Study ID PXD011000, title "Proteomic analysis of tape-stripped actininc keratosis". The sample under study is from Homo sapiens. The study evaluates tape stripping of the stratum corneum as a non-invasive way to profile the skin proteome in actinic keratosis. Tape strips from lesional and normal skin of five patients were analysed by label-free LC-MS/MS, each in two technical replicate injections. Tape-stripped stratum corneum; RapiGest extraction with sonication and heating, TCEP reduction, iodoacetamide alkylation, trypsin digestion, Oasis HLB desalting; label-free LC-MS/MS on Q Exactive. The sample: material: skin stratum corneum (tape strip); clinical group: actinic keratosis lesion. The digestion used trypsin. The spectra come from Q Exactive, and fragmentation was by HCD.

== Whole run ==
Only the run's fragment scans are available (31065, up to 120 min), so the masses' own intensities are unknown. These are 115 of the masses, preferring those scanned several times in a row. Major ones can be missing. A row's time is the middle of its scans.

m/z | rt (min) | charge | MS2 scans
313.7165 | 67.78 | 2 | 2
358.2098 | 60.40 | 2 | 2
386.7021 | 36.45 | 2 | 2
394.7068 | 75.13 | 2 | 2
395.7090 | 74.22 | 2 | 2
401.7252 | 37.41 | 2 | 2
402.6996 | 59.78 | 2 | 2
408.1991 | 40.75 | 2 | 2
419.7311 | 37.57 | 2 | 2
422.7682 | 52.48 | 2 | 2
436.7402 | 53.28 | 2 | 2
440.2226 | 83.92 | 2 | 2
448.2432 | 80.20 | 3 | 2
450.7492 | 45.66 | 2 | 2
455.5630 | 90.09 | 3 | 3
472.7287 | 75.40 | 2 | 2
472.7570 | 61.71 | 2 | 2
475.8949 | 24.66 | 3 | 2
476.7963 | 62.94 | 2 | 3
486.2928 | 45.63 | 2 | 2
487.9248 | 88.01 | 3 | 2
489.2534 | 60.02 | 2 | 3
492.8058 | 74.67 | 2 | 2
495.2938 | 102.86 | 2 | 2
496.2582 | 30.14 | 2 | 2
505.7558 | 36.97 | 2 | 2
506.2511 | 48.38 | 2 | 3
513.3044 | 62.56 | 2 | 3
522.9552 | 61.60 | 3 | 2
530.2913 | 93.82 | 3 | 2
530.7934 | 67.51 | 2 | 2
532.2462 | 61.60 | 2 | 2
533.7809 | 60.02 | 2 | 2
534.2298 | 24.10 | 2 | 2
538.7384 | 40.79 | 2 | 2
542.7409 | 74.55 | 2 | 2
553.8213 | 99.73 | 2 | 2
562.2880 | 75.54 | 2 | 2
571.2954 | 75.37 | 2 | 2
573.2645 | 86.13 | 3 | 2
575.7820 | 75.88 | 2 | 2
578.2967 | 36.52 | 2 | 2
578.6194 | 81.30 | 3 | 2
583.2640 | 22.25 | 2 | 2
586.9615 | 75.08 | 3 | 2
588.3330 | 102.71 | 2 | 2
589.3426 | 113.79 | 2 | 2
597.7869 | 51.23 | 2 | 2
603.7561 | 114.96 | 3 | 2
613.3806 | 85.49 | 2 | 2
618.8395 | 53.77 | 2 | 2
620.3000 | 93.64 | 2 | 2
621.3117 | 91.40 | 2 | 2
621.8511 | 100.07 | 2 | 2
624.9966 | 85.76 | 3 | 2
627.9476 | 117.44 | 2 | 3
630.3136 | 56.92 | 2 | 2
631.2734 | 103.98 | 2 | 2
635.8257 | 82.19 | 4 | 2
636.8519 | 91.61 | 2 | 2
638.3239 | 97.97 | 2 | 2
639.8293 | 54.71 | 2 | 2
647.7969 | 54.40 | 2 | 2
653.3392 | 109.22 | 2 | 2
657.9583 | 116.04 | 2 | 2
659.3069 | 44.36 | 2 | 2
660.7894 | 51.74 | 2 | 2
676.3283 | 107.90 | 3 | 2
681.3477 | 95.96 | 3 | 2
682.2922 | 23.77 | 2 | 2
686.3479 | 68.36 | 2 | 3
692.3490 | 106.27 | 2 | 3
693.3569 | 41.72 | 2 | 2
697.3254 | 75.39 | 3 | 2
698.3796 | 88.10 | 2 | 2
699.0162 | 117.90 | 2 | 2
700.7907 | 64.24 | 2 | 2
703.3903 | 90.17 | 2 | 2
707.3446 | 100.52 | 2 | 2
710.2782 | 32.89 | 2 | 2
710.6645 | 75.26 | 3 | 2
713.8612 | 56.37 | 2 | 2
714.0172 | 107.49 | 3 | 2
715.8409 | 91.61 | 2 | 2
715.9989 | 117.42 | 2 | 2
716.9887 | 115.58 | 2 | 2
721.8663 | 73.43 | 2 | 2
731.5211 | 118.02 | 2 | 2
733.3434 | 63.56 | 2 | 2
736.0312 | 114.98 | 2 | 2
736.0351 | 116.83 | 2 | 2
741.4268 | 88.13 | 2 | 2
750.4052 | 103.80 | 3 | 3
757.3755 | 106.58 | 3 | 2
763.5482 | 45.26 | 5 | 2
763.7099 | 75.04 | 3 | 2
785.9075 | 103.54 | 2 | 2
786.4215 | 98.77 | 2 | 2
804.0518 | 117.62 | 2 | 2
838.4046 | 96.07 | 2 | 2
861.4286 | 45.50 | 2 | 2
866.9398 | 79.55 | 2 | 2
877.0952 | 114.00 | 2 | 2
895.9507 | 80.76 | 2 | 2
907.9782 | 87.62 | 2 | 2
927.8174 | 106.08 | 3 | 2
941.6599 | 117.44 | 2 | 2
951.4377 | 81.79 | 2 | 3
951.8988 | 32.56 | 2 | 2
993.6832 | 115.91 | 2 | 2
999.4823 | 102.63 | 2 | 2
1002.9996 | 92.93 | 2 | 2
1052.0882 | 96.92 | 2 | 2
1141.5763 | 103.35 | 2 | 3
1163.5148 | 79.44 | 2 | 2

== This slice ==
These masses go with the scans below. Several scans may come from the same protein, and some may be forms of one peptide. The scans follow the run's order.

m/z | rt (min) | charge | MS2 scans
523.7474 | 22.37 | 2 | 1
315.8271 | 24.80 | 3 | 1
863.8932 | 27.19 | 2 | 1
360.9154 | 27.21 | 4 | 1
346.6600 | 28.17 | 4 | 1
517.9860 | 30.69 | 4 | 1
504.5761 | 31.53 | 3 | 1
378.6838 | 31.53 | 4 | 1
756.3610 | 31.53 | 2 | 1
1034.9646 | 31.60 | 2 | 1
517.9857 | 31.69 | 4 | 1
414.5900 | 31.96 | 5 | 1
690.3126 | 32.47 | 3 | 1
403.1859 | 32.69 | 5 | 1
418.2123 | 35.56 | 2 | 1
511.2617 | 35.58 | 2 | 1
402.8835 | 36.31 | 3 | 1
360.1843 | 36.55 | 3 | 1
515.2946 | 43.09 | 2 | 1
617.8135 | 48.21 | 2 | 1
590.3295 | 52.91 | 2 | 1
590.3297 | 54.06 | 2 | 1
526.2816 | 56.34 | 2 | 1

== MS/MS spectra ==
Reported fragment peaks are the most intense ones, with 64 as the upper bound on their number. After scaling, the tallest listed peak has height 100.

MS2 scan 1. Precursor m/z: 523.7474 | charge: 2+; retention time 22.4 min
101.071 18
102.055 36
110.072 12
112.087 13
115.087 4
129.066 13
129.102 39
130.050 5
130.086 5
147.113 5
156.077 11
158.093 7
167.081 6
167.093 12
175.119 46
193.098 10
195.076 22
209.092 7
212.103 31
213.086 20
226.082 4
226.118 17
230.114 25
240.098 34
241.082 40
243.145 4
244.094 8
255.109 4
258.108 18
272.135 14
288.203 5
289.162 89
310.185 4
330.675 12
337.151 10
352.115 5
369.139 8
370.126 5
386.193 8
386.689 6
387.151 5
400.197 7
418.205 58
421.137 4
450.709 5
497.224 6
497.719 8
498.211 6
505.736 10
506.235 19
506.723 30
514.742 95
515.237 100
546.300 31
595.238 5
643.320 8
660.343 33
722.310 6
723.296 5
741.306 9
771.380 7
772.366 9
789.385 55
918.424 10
Assignments: 175.12 is y1 +R; 289.16 is y2 +N; 418.21 is y3 +E; 546.30 is y4 +K; 660.34 is y5 +N; 330.68 is y5++; 789.39 is y6 +E; 918.42 is y7 +E; 258.11 is b2 +QE; 387.15 is b3 +E; 158.09 is y1-NH3; 272.14 is y2-NH3; 400.20 is y3-H2O; 643.32 is y5-NH3; 771.38 is y6-H2O; 772.37 is y6-NH3; 386.19 is y6-H2O++; 450.71 is y7-H2O++; 240.10 is b2-H2O; 241.08 is b2-NH3; 369.14 is b3-H2O; 370.13 is b3-NH3; 741.31 is b6-NH3; 101.07 is a1; 230.11 is a2; 514.74 is prec-H2O++; 515.24 is prec-NH3++; 226.08 is int. EN-H2O; 243.15 is int. NK; 244.09 is int. EN; 102.06 is immonium E; 112.09 is immonium R-NH3
Candidate: QEENKENR (confidence 99%)
Protein: Filaggrin (FLG, P20930)

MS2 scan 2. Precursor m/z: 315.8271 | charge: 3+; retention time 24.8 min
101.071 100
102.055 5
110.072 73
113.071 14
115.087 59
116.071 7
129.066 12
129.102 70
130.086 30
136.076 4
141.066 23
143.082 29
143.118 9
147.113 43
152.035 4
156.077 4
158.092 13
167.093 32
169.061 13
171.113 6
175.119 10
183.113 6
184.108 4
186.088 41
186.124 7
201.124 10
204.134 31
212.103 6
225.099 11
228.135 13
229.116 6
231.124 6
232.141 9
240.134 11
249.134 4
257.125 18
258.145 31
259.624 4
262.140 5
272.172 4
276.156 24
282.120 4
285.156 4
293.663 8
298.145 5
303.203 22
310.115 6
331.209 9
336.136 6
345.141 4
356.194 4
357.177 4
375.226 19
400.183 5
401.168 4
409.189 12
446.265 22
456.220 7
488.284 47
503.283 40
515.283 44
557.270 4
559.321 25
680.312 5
Assignments: 147.11 is y1 +K; 262.14 is y2 +D; 456.22 is y3 +H(+57.02); 680.31 is y5 +SH; 409.19 is y6++ +H; 400.18 is b6++; 129.10 is y1-H2O; 130.09 is y1-NH3; 249.13 is b2-NH3; 110.07 is immonium H
Candidate: KHSHH(+57.02)DK (confidence 70%)
Protein: Filaggrin (FLG, P20930), if the peptide is right

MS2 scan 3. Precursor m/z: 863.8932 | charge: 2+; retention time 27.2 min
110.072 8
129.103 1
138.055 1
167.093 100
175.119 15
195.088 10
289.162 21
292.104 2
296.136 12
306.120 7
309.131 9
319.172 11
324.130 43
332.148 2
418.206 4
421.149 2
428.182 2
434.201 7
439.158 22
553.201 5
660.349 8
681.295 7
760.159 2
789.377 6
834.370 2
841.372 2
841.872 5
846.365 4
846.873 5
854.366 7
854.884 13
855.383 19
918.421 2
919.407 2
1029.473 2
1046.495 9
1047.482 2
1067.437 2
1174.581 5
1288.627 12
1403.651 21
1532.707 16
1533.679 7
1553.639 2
Against scan 1, the neutral mass is about 680.29 Da heavier. Shared peaks include that scan's y1, y2, y3, y5 and y7. Moved by the same mass: that scan's b3 to 1067.44 (b8 here).
Assignments: 175.12 is y1 +R; 289.16 is y2 +N; 418.21 is y3 +E; 660.35 is y5 +NK; 918.42 is y7 +EE; 1046.50 is y8 +Q; 1174.58 is y9 +K; 1288.63 is y10 +N; 1403.65 is y11 +D; 1532.71 is y12 +E; 195.09 is b1 +(+57.02)-H; 324.13 is b2 +E; 439.16 is b3 +D; 553.20 is b4 +N; 681.30 is b5 +K; 1067.44 is b8 +QEE; 306.12 is b2-H2O; 421.15 is b3-H2O; 167.09 is a1; 296.14 is a2; 854.88 is prec-H2O++; 855.38 is prec-NH3++; 110.07 is immonium H
Candidate: (+57.02)-HEDNKQEENKENR (confidence 50%); H(+57.02)EDNKQEENKENR (confidence 35%)
Protein: Filaggrin (FLG, P20930)

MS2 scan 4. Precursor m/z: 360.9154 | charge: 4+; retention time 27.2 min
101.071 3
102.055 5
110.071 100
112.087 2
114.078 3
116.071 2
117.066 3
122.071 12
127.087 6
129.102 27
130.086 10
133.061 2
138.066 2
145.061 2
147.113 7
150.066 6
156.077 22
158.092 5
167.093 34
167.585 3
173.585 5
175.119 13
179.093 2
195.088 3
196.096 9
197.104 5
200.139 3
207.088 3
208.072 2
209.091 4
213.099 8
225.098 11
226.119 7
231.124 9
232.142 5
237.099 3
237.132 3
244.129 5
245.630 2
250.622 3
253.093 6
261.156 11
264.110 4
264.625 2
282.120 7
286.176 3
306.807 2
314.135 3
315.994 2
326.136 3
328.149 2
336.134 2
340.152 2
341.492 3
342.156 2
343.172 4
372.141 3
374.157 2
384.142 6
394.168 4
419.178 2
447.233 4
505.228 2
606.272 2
Assignments: 147.11 is y1 +K; 261.16 is y2 +N; 505.23 is y4 +ED; 341.49 is y8+++; 195.09 is b1 +(+57.02)-H; 282.12 is b2 +S; 419.18 is b3 +H; 336.13 is b5++ +HD; 394.17 is b9+++; 129.10 is y1-H2O; 130.09 is y1-NH3; 244.13 is y2-NH3; 264.11 is b2-H2O; 167.09 is a1; 197.10 is int. SH-CO; 207.09 is int. SH-H2O; 225.10 is int. SH; 253.09 is int. HD; 102.06 is immonium E; 110.07 is immonium H
Candidate: (+57.02)-HSHHDKHEDNK (confidence 65%); H(+57.02)SHHDKHEDNK (confidence 15%); HSH(+57.02)HDKHEDNK (confidence 10%)
Protein: Filaggrin (FLG, P20930)

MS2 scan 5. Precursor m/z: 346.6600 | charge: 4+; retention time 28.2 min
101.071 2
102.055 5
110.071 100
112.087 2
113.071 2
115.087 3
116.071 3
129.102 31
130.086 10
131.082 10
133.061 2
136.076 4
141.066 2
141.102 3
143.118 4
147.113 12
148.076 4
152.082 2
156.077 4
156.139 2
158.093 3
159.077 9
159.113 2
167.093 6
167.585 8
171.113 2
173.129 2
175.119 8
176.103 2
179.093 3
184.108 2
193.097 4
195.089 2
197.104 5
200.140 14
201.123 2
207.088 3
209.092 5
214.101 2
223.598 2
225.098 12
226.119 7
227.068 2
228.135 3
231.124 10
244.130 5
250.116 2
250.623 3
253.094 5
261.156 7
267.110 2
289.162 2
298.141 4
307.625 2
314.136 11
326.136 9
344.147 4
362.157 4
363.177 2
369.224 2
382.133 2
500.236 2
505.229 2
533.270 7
Assignments: 147.11 is y1 +K; 261.16 is y2 +N; 131.08 is y2++; 505.23 is y4 +ED; 225.10 is b2 +HS; 362.16 is b3 +H; 307.63 is b5++ +HD; 129.10 is y1-H2O; 130.09 is y1-NH3; 244.13 is y2-NH3; 207.09 is b2-H2O; 344.15 is b3-H2O; 197.10 is a2; 253.09 is int. HD; 267.11 is int. HE; 382.13 is int. HED; 102.06 is immonium E; 110.07 is immonium H
Candidate: HSHHDKHEDNK (confidence 99%)
Protein: Filaggrin (FLG, P20930)

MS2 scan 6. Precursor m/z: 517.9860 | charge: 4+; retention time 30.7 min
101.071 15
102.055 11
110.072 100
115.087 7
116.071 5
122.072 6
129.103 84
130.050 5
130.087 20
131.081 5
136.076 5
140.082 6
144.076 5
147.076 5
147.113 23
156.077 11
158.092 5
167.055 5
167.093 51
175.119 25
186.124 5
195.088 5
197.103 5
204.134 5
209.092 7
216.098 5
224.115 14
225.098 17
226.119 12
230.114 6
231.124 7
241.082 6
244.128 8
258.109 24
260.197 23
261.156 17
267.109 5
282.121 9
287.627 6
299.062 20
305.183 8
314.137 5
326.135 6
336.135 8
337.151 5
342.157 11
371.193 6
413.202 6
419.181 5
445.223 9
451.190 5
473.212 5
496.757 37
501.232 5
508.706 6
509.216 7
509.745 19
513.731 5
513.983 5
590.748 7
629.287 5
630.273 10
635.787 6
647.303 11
Against scan 5, the neutral mass is about 685.30 Da heavier. Shared peaks include scan 5's y1, y2 and y2++.
Assignments: 147.11 is y1 +K; 261.16 is y2 +N; 131.08 is y2++; 647.30 is y5 +QEE; 445.22 is y7++ +NK; 635.79 is y10++ +HED; 195.09 is b1 +(+57.02)-H; 282.12 is b2 +S; 419.18 is b3 +H; 336.14 is b5++ +HD; 590.75 is b9++; 129.10 is y1-H2O; 130.09 is y1-NH3; 244.13 is y2-NH3; 501.23 is y4-H2O; 629.29 is y5-H2O; 630.27 is y5-NH3; 167.09 is a1; 513.73 is prec-NH3++++; 101.07 is immonium Q; 102.06 is immonium E; 110.07 is immonium H; 513.98 is prec-NH3++++ 13C
Candidate: (+57.02)-HSHHDKHEDNKQEENK (confidence 55%); H(+57.02)SHHDKHEDNKQEENK (confidence 20%); HSH(+57.02)HDKHEDNKQEENK (confidence 10%)
Protein: Filaggrin (FLG, P20930)

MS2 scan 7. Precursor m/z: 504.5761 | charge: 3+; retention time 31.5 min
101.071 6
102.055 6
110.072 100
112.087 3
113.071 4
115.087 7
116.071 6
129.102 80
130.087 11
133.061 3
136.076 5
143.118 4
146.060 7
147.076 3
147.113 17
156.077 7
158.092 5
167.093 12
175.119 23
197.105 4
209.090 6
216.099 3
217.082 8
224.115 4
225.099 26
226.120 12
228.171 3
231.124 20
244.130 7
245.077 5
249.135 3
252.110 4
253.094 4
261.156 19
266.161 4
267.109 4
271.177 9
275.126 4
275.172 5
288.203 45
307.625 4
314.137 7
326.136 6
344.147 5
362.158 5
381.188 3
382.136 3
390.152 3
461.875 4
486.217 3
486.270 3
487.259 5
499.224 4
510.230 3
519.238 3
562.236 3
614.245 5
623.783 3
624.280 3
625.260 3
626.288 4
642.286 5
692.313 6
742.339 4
Assignments: 147.11 is y1 +K; 261.16 is y2 +N; 642.29 is y5 +HED; 623.78 is y10++; 692.31 is y11++ +H; 461.88 is y11+++; 266.16 is b2 +KH; 742.34 is b6; 626.29 is b10++; 129.10 is y1-H2O; 130.09 is y1-NH3; 244.13 is y2-NH3; 624.28 is y5-H2O; 625.26 is y5-NH3; 249.14 is b2-NH3; 344.15 is int. HSH-H2O; 362.16 is int. HSH; 381.19 is int. HDK; 382.14 is int. HED; 390.15 is int. HHD; 510.23 is int. DKHE; 102.06 is immonium E; 110.07 is immonium H
Candidate: KHSHHDKHEDNK (confidence 99%)
Protein: Filaggrin (FLG, P20930)

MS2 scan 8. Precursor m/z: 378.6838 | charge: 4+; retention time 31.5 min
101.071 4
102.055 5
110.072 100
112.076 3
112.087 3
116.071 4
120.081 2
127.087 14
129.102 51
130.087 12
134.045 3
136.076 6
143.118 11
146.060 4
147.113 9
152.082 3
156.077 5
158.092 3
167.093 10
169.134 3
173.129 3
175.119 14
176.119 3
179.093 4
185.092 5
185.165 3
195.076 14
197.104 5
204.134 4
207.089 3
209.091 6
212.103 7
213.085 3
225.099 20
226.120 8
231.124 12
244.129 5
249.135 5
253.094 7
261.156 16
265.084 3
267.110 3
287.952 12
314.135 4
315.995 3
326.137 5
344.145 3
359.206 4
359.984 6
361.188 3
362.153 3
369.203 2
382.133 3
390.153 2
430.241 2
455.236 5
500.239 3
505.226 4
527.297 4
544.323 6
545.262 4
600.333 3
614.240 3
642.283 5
The same neutral mass as scan 7, at another charge and at about the same time. Recurring here: that scan's y1, y2 and y5.
Assignments: 147.11 is y1 +K; 261.16 is y2 +N; 505.23 is y4 +ED; 642.28 is y5 +H; 129.10 is y1-H2O; 130.09 is y1-NH3; 244.13 is y2-NH3; 249.14 is b2-NH3; 382.13 is int. HED; 390.15 is int. HHD; 102.06 is immonium E; 110.07 is immonium H
Candidate: KHSHHDKHEDNK (confidence 90%)
Protein: Filaggrin (FLG, P20930)

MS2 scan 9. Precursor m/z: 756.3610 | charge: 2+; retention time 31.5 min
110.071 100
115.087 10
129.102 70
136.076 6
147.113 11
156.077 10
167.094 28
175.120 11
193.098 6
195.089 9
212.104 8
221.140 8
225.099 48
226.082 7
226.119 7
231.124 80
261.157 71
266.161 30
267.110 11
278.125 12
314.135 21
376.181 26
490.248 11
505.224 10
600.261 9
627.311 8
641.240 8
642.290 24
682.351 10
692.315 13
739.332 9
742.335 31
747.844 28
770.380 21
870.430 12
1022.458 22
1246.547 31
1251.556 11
The same neutral mass as scan 7, at another charge and at about the same time. Recurring here: that scan's b2, b6, y1, y2, y5 and y11++.
Assignments: 147.11 is y1 +K; 261.16 is y2 +N; 376.18 is y3 +D; 505.22 is y4 +E; 642.29 is y5 +H; 770.38 is y6 +K; 1022.46 is y8 +HD; 1246.55 is y10 +SH; 692.32 is y11++ +H; 266.16 is b2 +KH; 490.25 is b4 +SH; 627.31 is b5 +H; 742.34 is b6 +D; 870.43 is b7 +K; 1251.56 is b10 +HED; 129.10 is y1-H2O; 747.84 is prec-NH3++; 225.10 is int. HS; 267.11 is int. HE; 110.07 is immonium H
Candidate: KHSHHDKHEDNK (confidence 99%)
Protein: Filaggrin (FLG, P20930)

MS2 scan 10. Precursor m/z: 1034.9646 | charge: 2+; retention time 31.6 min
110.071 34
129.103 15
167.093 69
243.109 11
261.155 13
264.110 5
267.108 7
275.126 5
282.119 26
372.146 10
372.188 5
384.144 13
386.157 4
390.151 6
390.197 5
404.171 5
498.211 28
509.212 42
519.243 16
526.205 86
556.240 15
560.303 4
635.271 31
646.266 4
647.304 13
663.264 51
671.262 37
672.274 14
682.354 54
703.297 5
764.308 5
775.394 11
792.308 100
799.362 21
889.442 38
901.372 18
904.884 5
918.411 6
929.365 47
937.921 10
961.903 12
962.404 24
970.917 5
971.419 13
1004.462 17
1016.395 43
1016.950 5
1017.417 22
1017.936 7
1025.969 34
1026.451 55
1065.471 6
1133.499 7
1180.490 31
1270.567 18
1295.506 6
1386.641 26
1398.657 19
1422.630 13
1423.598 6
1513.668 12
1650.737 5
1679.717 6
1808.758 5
Assignments: 261.16 is y2 +NK; 390.20 is y3 +E; 519.24 is y4 +E; 647.30 is y5 +Q; 775.39 is y6 +K; 889.44 is y7 +N; 1004.46 is y8 +D; 1133.50 is y9 +E; 1270.57 is y10 +H; 1398.66 is y11 +K; 1513.67 is y12 +D; 1650.74 is y13 +H; 937.92 is y15++ +SH; 282.12 is b2 +H(+57.02)S; 556.24 is b4 +HH; 671.26 is b5 +D; 799.36 is b6 +K; 1065.47 is b8 +HE; 1180.49 is b9 +D; 1422.63 is b11 +NK; 1679.72 is b13 +QE; 1808.76 is b14 +E; 904.88 is b14++; 961.90 is b15++ +N; 129.10 is y1-H2O; 372.19 is y3-H2O; 264.11 is b2-H2O; 918.41 is b7-H2O; 703.30 is b11-NH3++; 167.09 is a1; 1025.97 is prec-H2O++; 1026.45 is prec-NH3++; 267.11 is int. HE; 275.13 is int. HH; 390.15 is int. HHD; 110.07 is immonium H; 962.40 is b15++ 13C
Candidate: H(+57.02)SHHDKHEDNKQEENK (confidence 75%); (+57.02)-HSHHDKHEDNKQEENK (confidence 15%)
Protein: Filaggrin (FLG, P20930)

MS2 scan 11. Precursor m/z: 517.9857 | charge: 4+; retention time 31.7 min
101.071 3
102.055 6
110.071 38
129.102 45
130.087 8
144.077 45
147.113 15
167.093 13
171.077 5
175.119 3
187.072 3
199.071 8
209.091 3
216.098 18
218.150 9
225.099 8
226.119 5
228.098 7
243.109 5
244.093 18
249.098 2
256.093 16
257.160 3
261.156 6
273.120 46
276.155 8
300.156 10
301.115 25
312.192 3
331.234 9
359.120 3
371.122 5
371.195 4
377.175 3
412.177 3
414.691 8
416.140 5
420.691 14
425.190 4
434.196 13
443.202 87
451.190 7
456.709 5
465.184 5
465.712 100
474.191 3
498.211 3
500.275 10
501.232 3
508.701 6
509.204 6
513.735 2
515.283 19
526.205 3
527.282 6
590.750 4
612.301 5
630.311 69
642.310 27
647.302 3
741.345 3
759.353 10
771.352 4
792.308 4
Assignments: 147.11 is y1 +K; 261.16 is y2 +N; 647.30 is y5 +QEE; 443.20 is y10+++; 225.10 is b2 +HS; 590.75 is b9++; 129.10 is y1-H2O; 130.09 is y1-NH3; 501.23 is y4-H2O; 359.12 is int. EDN; 101.07 is immonium Q; 102.06 is immonium E; 110.07 is immonium H
Candidate: HSHHDKH(+57.02)EDNKQEENK (confidence 10%); HSH(+57.02)HDKHEDNKQEENK (confidence 10%); HSHH(+57.02)DKHEDNKQEENK (confidence 10%)
Protein: Filaggrin (FLG, P20930), if the peptide is right

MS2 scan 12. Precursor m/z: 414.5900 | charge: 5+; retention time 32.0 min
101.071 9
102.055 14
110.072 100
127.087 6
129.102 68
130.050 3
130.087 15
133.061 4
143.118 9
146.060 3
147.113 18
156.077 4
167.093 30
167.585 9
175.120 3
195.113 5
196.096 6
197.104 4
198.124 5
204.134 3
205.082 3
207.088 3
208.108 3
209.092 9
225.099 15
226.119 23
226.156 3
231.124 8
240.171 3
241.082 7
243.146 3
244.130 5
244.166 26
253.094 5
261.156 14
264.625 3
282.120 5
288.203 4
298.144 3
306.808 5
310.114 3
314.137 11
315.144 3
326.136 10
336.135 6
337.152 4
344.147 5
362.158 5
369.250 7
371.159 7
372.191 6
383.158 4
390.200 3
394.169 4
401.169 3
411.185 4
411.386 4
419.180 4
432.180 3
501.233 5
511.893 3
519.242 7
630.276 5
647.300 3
Assignments: 147.11 is y1 +K; 261.16 is y2 +N; 390.20 is y3 +E; 519.24 is y4 +E; 647.30 is y5 +Q; 282.12 is b2 +(+57.02)-HS; 419.18 is b3 +H; 336.14 is b5++ +HD; 394.17 is b9+++; 432.18 is b10+++ +N; 129.10 is y1-H2O; 130.09 is y1-NH3; 243.15 is y2-H2O; 244.13 is y2-NH3; 372.19 is y3-H2O; 501.23 is y4-H2O; 630.28 is y5-NH3; 315.14 is y5-H2O++; 401.17 is b3-H2O; 167.09 is a1; 411.19 is prec-NH3^5; 197.10 is int. SH-CO; 207.09 is int. SH-H2O; 225.10 is int. SH; 253.09 is int. HD; 344.15 is int. SHH-H2O; 362.16 is int. SHH; 101.07 is immonium Q; 102.06 is immonium E; 110.07 is immonium H; 411.39 is prec-NH3^5 13C
Candidate: (+57.02)-HSHHDKHEDNKQEENK (confidence 45%); HSHH(+57.02)DKHEDNKQEENK (confidence 10%); HSH(+57.02)HDKHEDNKQEENK (confidence 5%)
Protein: Filaggrin (FLG, P20930), if the peptide is right

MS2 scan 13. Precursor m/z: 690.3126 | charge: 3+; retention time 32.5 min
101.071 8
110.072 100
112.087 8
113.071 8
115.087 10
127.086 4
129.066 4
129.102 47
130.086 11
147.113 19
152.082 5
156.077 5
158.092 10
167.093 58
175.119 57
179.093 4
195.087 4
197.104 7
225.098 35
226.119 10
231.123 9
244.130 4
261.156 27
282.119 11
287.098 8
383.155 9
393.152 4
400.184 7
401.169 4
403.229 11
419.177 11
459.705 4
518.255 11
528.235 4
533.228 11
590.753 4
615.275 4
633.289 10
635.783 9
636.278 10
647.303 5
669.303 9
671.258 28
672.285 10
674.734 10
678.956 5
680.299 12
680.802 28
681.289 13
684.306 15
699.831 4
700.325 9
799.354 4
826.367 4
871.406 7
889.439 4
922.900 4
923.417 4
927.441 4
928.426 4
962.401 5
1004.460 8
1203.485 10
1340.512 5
Assignments: 147.11 is y1 +K; 261.16 is y2 +N; 647.30 is y5 +QEE; 889.44 is y7 +NK; 1004.46 is y8 +D; 635.78 is y10++ +HE; 699.83 is y11++ +K; 195.09 is b1 +(+57.02)-H; 282.12 is b2 +S; 419.18 is b3 +H; 671.26 is b5 +HD; 799.35 is b6 +K; 400.18 is b6++; 533.23 is b8++ +HE; 590.75 is b9++ +D; 129.10 is y1-H2O; 130.09 is y1-NH3; 244.13 is y2-NH3; 401.17 is b3-H2O; 459.71 is b7-H2O++; 167.09 is a1; 684.31 is prec-H2O+++; 197.10 is int. SH-CO; 225.10 is int. SH; 101.07 is immonium Q; 110.07 is immonium H
Candidate: (+57.02)-HSHHDKHEDNKQEENK (confidence 30%); HSH(+57.02)HDKHEDNKQEENK (confidence 20%); H(+57.02)SHHDKHEDNKQEENK (confidence 20%)
Protein: Filaggrin (FLG, P20930), if the peptide is right

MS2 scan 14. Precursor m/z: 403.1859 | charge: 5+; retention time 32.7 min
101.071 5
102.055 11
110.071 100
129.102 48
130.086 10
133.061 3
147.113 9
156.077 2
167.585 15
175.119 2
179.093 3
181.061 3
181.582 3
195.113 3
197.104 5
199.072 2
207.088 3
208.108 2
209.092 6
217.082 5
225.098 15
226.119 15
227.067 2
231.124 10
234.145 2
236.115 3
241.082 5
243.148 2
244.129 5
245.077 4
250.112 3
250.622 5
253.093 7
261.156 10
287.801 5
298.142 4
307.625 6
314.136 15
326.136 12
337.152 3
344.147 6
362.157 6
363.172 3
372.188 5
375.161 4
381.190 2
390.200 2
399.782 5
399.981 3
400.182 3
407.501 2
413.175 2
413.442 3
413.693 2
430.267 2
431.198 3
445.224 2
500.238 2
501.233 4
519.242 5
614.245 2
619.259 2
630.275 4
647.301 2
Against scan 5, this peptide measures about 628.28 Da heavier. The peaks in common include scan 5's b2, b3, b5++, y1 and y2. Moved by the same mass, divided by the ion's charge: that scan's y2++ to 445.22 (y7++ here).
Assignments: 147.11 is y1 +K; 261.16 is y2 +N; 390.20 is y3 +E; 519.24 is y4 +E; 647.30 is y5 +Q; 445.22 is y7++ +NK; 225.10 is b2 +HS; 362.16 is b3 +H; 181.58 is b3++; 250.11 is b4++ +H; 614.25 is b5 +D; 307.63 is b5++; 375.16 is b9+++; 619.26 is b10++ +N; 413.18 is b10+++; 129.10 is y1-H2O; 130.09 is y1-NH3; 244.13 is y2-NH3; 372.19 is y3-H2O; 501.23 is y4-H2O; 630.28 is y5-NH3; 207.09 is b2-H2O; 344.15 is b3-H2O; 431.20 is b7-H2O++; 197.10 is a2; 399.78 is prec-NH3^5; 217.08 is int. ED-CO; 227.07 is int. ED-H2O; 245.08 is int. ED; 253.09 is int. HD; 381.19 is int. HDK; 101.07 is immonium Q; 102.06 is immonium E; 110.07 is immonium H; 399.98 is prec-NH3^5 13C; 400.18 is prec-NH3^5 13C2
Candidate: HSHHDKHEDNKQEENK (confidence 99%)
Protein: Filaggrin (FLG, P20930)

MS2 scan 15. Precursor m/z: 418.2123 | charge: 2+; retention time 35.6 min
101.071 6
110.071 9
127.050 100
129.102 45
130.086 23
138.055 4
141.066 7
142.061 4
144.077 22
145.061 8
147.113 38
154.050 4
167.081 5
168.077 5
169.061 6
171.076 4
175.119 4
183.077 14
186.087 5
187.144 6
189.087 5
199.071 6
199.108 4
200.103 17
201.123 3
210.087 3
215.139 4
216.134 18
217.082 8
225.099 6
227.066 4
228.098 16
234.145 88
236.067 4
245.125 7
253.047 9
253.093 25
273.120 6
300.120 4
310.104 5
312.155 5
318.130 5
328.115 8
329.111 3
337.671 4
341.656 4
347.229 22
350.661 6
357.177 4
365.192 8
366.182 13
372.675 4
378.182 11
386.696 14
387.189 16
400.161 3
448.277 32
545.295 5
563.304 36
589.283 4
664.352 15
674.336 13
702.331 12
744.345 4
Assignments: 147.11 is y1 +K; 234.15 is y2 +S; 347.23 is y3 +L; 448.28 is y4 +T; 563.30 is y5 +D; 664.35 is y6 +T; 273.12 is b2 +(+57.02)-NT; 129.10 is y1-H2O; 130.09 is y1-NH3; 216.13 is y2-H2O; 545.30 is y5-H2O; 144.08 is a1; 245.13 is a2; 300.12 is int. TDT-H2O; 318.13 is int. TDT
Candidate: (+57.02)-NTDTLSK (confidence 90%)
Protein: Filaggrin (FLG, P20930) (or a close relative)

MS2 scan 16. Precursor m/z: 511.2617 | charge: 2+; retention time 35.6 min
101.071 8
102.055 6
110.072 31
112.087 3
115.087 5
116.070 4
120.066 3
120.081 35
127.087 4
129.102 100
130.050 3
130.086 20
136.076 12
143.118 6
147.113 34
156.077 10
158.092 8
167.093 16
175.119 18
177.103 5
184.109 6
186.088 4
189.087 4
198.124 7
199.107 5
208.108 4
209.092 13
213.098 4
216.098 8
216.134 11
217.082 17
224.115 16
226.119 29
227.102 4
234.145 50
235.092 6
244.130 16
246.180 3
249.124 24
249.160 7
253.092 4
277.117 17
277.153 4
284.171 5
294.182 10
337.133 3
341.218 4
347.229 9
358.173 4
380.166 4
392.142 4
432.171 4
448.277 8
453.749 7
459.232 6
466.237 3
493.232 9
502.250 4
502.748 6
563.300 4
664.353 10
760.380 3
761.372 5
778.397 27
Compared with scan 15, the neutral mass is about 186.10 Da heavier. Shared peaks include that scan's y1, y2, y3, y4, y5 and y6.
Assignments: 147.11 is y1 +K; 234.15 is y2 +S; 347.23 is y3 +L; 448.28 is y4 +T; 563.30 is y5 +D; 664.35 is y6 +T; 778.40 is y7 +N; 453.75 is y8++ +K; 244.13 is b2 +DK; 358.17 is b3 +N; 129.10 is y1-H2O; 130.09 is y1-NH3; 760.38 is y7-H2O; 761.37 is y7-NH3; 226.12 is b2-H2O; 227.10 is b2-NH3; 216.13 is a2; 502.75 is prec-NH3++; 432.17 is int. NTDT
Candidate: DKNTDTLSK (confidence 99%)
Protein: Filaggrin (FLG, P20930)

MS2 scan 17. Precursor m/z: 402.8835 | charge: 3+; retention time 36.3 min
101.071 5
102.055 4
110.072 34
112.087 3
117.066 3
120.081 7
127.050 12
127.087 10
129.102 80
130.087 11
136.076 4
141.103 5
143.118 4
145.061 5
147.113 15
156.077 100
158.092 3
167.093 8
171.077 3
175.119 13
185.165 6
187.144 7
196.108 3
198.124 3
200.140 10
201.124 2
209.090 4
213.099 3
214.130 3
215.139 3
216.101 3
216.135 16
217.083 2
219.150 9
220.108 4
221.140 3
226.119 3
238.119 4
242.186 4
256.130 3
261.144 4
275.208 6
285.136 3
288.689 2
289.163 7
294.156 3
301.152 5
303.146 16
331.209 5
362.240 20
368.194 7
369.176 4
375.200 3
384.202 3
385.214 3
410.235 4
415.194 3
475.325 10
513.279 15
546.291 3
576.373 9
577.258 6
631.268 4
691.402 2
Assignments: 147.11 is y1 +K; 275.21 is y2 +K; 362.24 is y3 +S; 475.33 is y4 +L; 576.37 is y5 +T; 288.69 is y5++; 691.40 is y6 +D; 301.15 is b2 +(+57.02)-DK; 415.19 is b3 +N; 631.27 is b5 +TD; 129.10 is y1-H2O; 130.09 is y1-NH3; 145.06 is a1
Candidate: (+57.02)-DKNTDTLSKK (confidence 70%)
Protein: Filaggrin (FLG, P20930), if the peptide is right

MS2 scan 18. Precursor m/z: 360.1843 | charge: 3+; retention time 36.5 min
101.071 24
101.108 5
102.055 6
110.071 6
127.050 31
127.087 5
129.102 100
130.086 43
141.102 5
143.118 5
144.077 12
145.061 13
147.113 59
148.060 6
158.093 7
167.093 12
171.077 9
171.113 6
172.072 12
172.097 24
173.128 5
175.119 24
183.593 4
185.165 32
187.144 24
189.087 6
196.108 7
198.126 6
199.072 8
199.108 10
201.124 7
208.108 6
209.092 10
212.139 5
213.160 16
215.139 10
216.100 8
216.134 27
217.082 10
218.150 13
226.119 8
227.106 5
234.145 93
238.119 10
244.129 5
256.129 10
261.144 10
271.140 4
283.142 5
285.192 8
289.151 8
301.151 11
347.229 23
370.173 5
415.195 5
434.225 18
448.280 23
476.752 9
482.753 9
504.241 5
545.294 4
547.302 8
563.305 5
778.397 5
Against scan 16, the neutral mass is about 57.02 Da heavier. Shared peaks include scan 16's y1, y2, y3, y4, y5 and y7. Moved by the same mass: scan 16's b2 to 301.15, b3 to 415.20.
Assignments: 147.11 is y1 +K; 234.15 is y2 +S; 347.23 is y3 +L; 448.28 is y4 +T; 563.31 is y5 +D; 778.40 is y7 +NT; 301.15 is b2 +(+57.02)-DK; 415.20 is b3 +N; 129.10 is y1-H2O; 130.09 is y1-NH3; 216.13 is y2-H2O; 545.29 is y5-H2O; 283.14 is b2-H2O; 145.06 is a1; 101.11 is immonium K
Candidate: (+57.02)-DKNTDTLSK (confidence 75%)
Protein: Filaggrin (FLG, P20930), if the peptide is right

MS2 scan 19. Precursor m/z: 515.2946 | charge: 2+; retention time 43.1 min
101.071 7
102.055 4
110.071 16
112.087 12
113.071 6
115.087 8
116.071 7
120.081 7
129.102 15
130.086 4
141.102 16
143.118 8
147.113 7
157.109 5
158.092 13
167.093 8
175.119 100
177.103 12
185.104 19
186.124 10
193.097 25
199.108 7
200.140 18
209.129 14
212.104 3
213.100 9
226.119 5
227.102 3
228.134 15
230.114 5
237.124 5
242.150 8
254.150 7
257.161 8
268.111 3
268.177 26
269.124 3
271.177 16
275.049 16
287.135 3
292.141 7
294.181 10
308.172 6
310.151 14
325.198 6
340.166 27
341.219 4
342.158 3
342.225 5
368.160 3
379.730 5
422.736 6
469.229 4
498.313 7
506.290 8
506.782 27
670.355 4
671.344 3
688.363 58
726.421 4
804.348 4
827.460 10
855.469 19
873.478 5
Assignments: 175.12 is y1 +R; 688.36 is y6; 422.74 is y7++ +R; 186.12 is b1 +(+57.02)-K; 342.23 is b2 +R; 726.42 is b6; 855.47 is b7 +E; 157.11 is y1-H2O; 158.09 is y1-NH3; 287.14 is y2-NH3; 670.36 is y6-H2O; 325.20 is b2-NH3; 506.29 is prec-H2O++; 506.78 is prec-NH3++; 102.06 is immonium E; 112.09 is immonium R-NH3
Candidate: (+57.02)-KRPSSLER (confidence 85%)
Protein: Filaggrin (FLG, P20930)

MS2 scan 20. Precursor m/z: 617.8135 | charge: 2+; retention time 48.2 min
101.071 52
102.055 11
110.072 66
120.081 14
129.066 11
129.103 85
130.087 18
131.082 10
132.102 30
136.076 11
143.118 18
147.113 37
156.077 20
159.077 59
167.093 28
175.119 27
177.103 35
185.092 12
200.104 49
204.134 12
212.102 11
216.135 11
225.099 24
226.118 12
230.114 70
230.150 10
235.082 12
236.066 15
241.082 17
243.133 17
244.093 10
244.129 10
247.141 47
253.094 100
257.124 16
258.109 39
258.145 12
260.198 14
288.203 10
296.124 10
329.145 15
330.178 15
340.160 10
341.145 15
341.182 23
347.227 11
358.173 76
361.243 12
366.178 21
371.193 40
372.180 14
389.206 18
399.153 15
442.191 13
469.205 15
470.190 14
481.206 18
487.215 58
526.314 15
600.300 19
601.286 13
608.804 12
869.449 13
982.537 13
Assignments: 147.11 is y1 +K; 526.31 is y4 +HNK; 869.45 is y7 +DID; 982.54 is y8 +L; 253.09 is b2 +DH; 366.18 is b3 +L; 481.21 is b4 +D; 129.10 is y1-H2O; 130.09 is y1-NH3; 235.08 is b2-H2O; 225.10 is a2; 608.80 is prec-H2O++; 110.07 is immonium H
Candidate: DHLDIDHNKK (confidence 99%)
Protein: Filaggrin (FLG, P20930)

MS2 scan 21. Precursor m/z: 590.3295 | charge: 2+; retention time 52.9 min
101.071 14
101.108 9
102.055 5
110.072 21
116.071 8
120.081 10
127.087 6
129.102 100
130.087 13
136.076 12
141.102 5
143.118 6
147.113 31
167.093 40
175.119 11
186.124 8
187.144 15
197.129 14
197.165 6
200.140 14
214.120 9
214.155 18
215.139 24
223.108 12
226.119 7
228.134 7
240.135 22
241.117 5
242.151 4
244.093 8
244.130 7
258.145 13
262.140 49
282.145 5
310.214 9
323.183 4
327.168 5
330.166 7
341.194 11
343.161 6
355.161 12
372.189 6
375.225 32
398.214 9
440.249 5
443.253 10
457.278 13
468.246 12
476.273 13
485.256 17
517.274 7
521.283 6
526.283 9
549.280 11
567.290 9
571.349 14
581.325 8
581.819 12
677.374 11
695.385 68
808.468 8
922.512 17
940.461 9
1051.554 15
Assignments: 147.11 is y1 +K; 341.19 is y2 +H(+57.02); 398.21 is y3 +G; 695.39 is y6 +PIS; 808.47 is y7 +L; 922.51 is y8 +N; 1051.55 is y9 +E; 526.28 is y9++; 258.15 is b2 +KE; 372.19 is b3 +N; 517.27 is b9++; 129.10 is y1-H2O; 130.09 is y1-NH3; 323.18 is y2-H2O; 677.37 is y6-H2O; 240.14 is b2-H2O; 241.12 is b2-NH3; 355.16 is b3-NH3; 468.25 is b4-NH3; 101.11 is a1; 581.33 is prec-H2O++; 581.82 is prec-NH3++; 549.28 is int. PISGH(+57.02); 102.06 is immonium E; 110.07 is immonium H
Candidate: KENLPISGH(+57.02)K (confidence 90%)
Protein: Filaggrin (FLG, P20930)

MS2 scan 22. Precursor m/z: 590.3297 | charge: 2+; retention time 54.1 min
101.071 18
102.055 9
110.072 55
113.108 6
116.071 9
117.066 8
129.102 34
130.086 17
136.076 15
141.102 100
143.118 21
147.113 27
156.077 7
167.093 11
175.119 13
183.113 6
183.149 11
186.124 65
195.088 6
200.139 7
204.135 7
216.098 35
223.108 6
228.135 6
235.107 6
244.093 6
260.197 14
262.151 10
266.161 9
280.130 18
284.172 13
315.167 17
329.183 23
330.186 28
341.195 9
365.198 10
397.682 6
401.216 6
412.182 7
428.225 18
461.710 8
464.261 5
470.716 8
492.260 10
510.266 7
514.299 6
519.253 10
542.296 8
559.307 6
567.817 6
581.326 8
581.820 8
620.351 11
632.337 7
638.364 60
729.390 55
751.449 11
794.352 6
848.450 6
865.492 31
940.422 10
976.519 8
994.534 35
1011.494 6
Assignments: 147.11 is y1 +K; 284.17 is y2 +H; 341.20 is y3 +G; 428.23 is y4 +S; 638.36 is y6 +PI; 751.45 is y7 +L; 865.49 is y8 +N; 994.53 is y9 +E; 186.12 is b1 +(+57.02)-K; 315.17 is b2 +E; 542.30 is b4 +NL; 129.10 is y1-H2O; 130.09 is y1-NH3; 266.16 is y2-H2O; 262.15 is y5-H2O++; 620.35 is y6-H2O; 976.52 is y9-H2O; 412.18 is b3-NH3; 401.22 is a3; 514.30 is a4; 581.33 is prec-H2O++; 581.82 is prec-NH3++; 167.09 is int. GH-CO; 195.09 is int. GH; 200.14 is int. NL-CO; 216.10 is int. EN-CO; 228.14 is int. NL; 244.09 is int. EN; 492.26 is int. PISGH; 102.06 is immonium E; 110.07 is immonium H
Candidate: (+57.02)-KENLPISGHK (confidence 85%)
Protein: Filaggrin (FLG, P20930)

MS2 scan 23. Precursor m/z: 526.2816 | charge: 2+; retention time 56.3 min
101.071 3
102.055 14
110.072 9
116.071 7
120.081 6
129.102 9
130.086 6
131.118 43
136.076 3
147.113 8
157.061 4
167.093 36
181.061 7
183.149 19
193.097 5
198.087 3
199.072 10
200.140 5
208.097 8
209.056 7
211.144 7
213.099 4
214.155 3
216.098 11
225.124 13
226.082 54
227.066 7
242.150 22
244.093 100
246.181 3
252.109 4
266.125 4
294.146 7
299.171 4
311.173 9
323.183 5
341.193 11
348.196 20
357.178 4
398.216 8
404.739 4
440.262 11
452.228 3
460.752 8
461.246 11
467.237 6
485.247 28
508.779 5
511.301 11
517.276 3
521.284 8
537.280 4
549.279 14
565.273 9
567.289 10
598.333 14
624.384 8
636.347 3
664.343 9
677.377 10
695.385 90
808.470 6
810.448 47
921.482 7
Relative to scan 21, the neutral mass is about 128.10 Da lighter. Recurring here: that scan's y1, y2, y3, y6 and y7. Moved by the same mass: scan 21's b3 to 244.09 (b2 here).
Assignments: 147.11 is y1 +K; 341.19 is y2 +H(+57.02); 398.22 is y3 +G; 485.25 is y4 +S; 598.33 is y5 +I; 695.39 is y6 +P; 348.20 is y6++; 808.47 is y7 +L; 404.74 is y7++; 244.09 is b2 +EN; 357.18 is b3 +L; 129.10 is y1-H2O; 130.09 is y1-NH3; 323.18 is y2-H2O; 467.24 is y4-H2O; 677.38 is y6-H2O; 226.08 is b2-H2O; 227.07 is b2-NH3; 102.06 is a1; 216.10 is a2; 517.28 is prec-H2O++; 183.15 is int. LP-CO; 211.14 is int. LP; 252.11 is int. GH(+57.02); 452.23 is int. ISGH(+57.02); 549.28 is int. PISGH(+57.02); 110.07 is immonium H
Candidate: ENLPISGH(+57.02)K (confidence 90%)
Protein: Filaggrin (FLG, P20930)

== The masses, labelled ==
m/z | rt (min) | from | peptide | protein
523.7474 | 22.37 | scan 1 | QEENKENR | FLG
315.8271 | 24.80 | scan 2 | KHSHH(+57.02)DK (uncertain) | FLG, if the peptide is right
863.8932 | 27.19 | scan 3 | (+57.02)-HEDNKQEENKENR (site uncertain) | FLG
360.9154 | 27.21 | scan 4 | (+57.02)-HSHHDKHEDNK (site uncertain) | FLG
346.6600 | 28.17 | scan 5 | HSHHDKHEDNK | FLG
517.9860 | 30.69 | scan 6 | (+57.02)-HSHHDKHEDNKQEENK (site uncertain) | FLG
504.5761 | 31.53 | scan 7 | KHSHHDKHEDNK | FLG
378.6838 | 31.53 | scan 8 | KHSHHDKHEDNK | FLG
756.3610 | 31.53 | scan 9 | KHSHHDKHEDNK | FLG
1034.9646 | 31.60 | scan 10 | H(+57.02)SHHDKHEDNKQEENK (site uncertain) | FLG
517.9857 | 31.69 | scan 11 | HSHHDKH(+57.02)EDNKQEENK (only a guess) | FLG, if the peptide is right
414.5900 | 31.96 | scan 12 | (+57.02)-HSHHDKHEDNKQEENK (only a guess) | FLG, if the peptide is right
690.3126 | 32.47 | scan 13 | (+57.02)-HSHHDKHEDNKQEENK (only a guess) | FLG, if the peptide is right
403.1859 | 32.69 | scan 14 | HSHHDKHEDNKQEENK | FLG
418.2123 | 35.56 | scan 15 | (+57.02)-NTDTLSK | FLG (or a close relative)
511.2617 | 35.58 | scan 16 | DKNTDTLSK | FLG
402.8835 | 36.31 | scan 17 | (+57.02)-DKNTDTLSKK (uncertain) | FLG, if the peptide is right
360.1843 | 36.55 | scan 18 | (+57.02)-DKNTDTLSK (uncertain) | FLG, if the peptide is right
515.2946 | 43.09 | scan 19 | (+57.02)-KRPSSLER | FLG
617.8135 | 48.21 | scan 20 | DHLDIDHNKK | FLG
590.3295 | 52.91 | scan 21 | KENLPISGH(+57.02)K | FLG
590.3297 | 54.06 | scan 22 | (+57.02)-KENLPISGHK | FLG
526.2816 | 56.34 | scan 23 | ENLPISGH(+57.02)K | FLG

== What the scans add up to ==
- Scans 1, 3, 4, 5, 6, 7, 8, 9, 10, 14, 15, 16, 19, 20, 21, 22 and 23: 11 peptides of Filaggrin (FLG, P20930). These scans cover residues 22-30, 59-68, 91-100 and 103-130 of its 4061 residues. 1 of the peptides could also come from a close relative. Scans 2, 11, 12, 13, 17 and 18 may belong here too.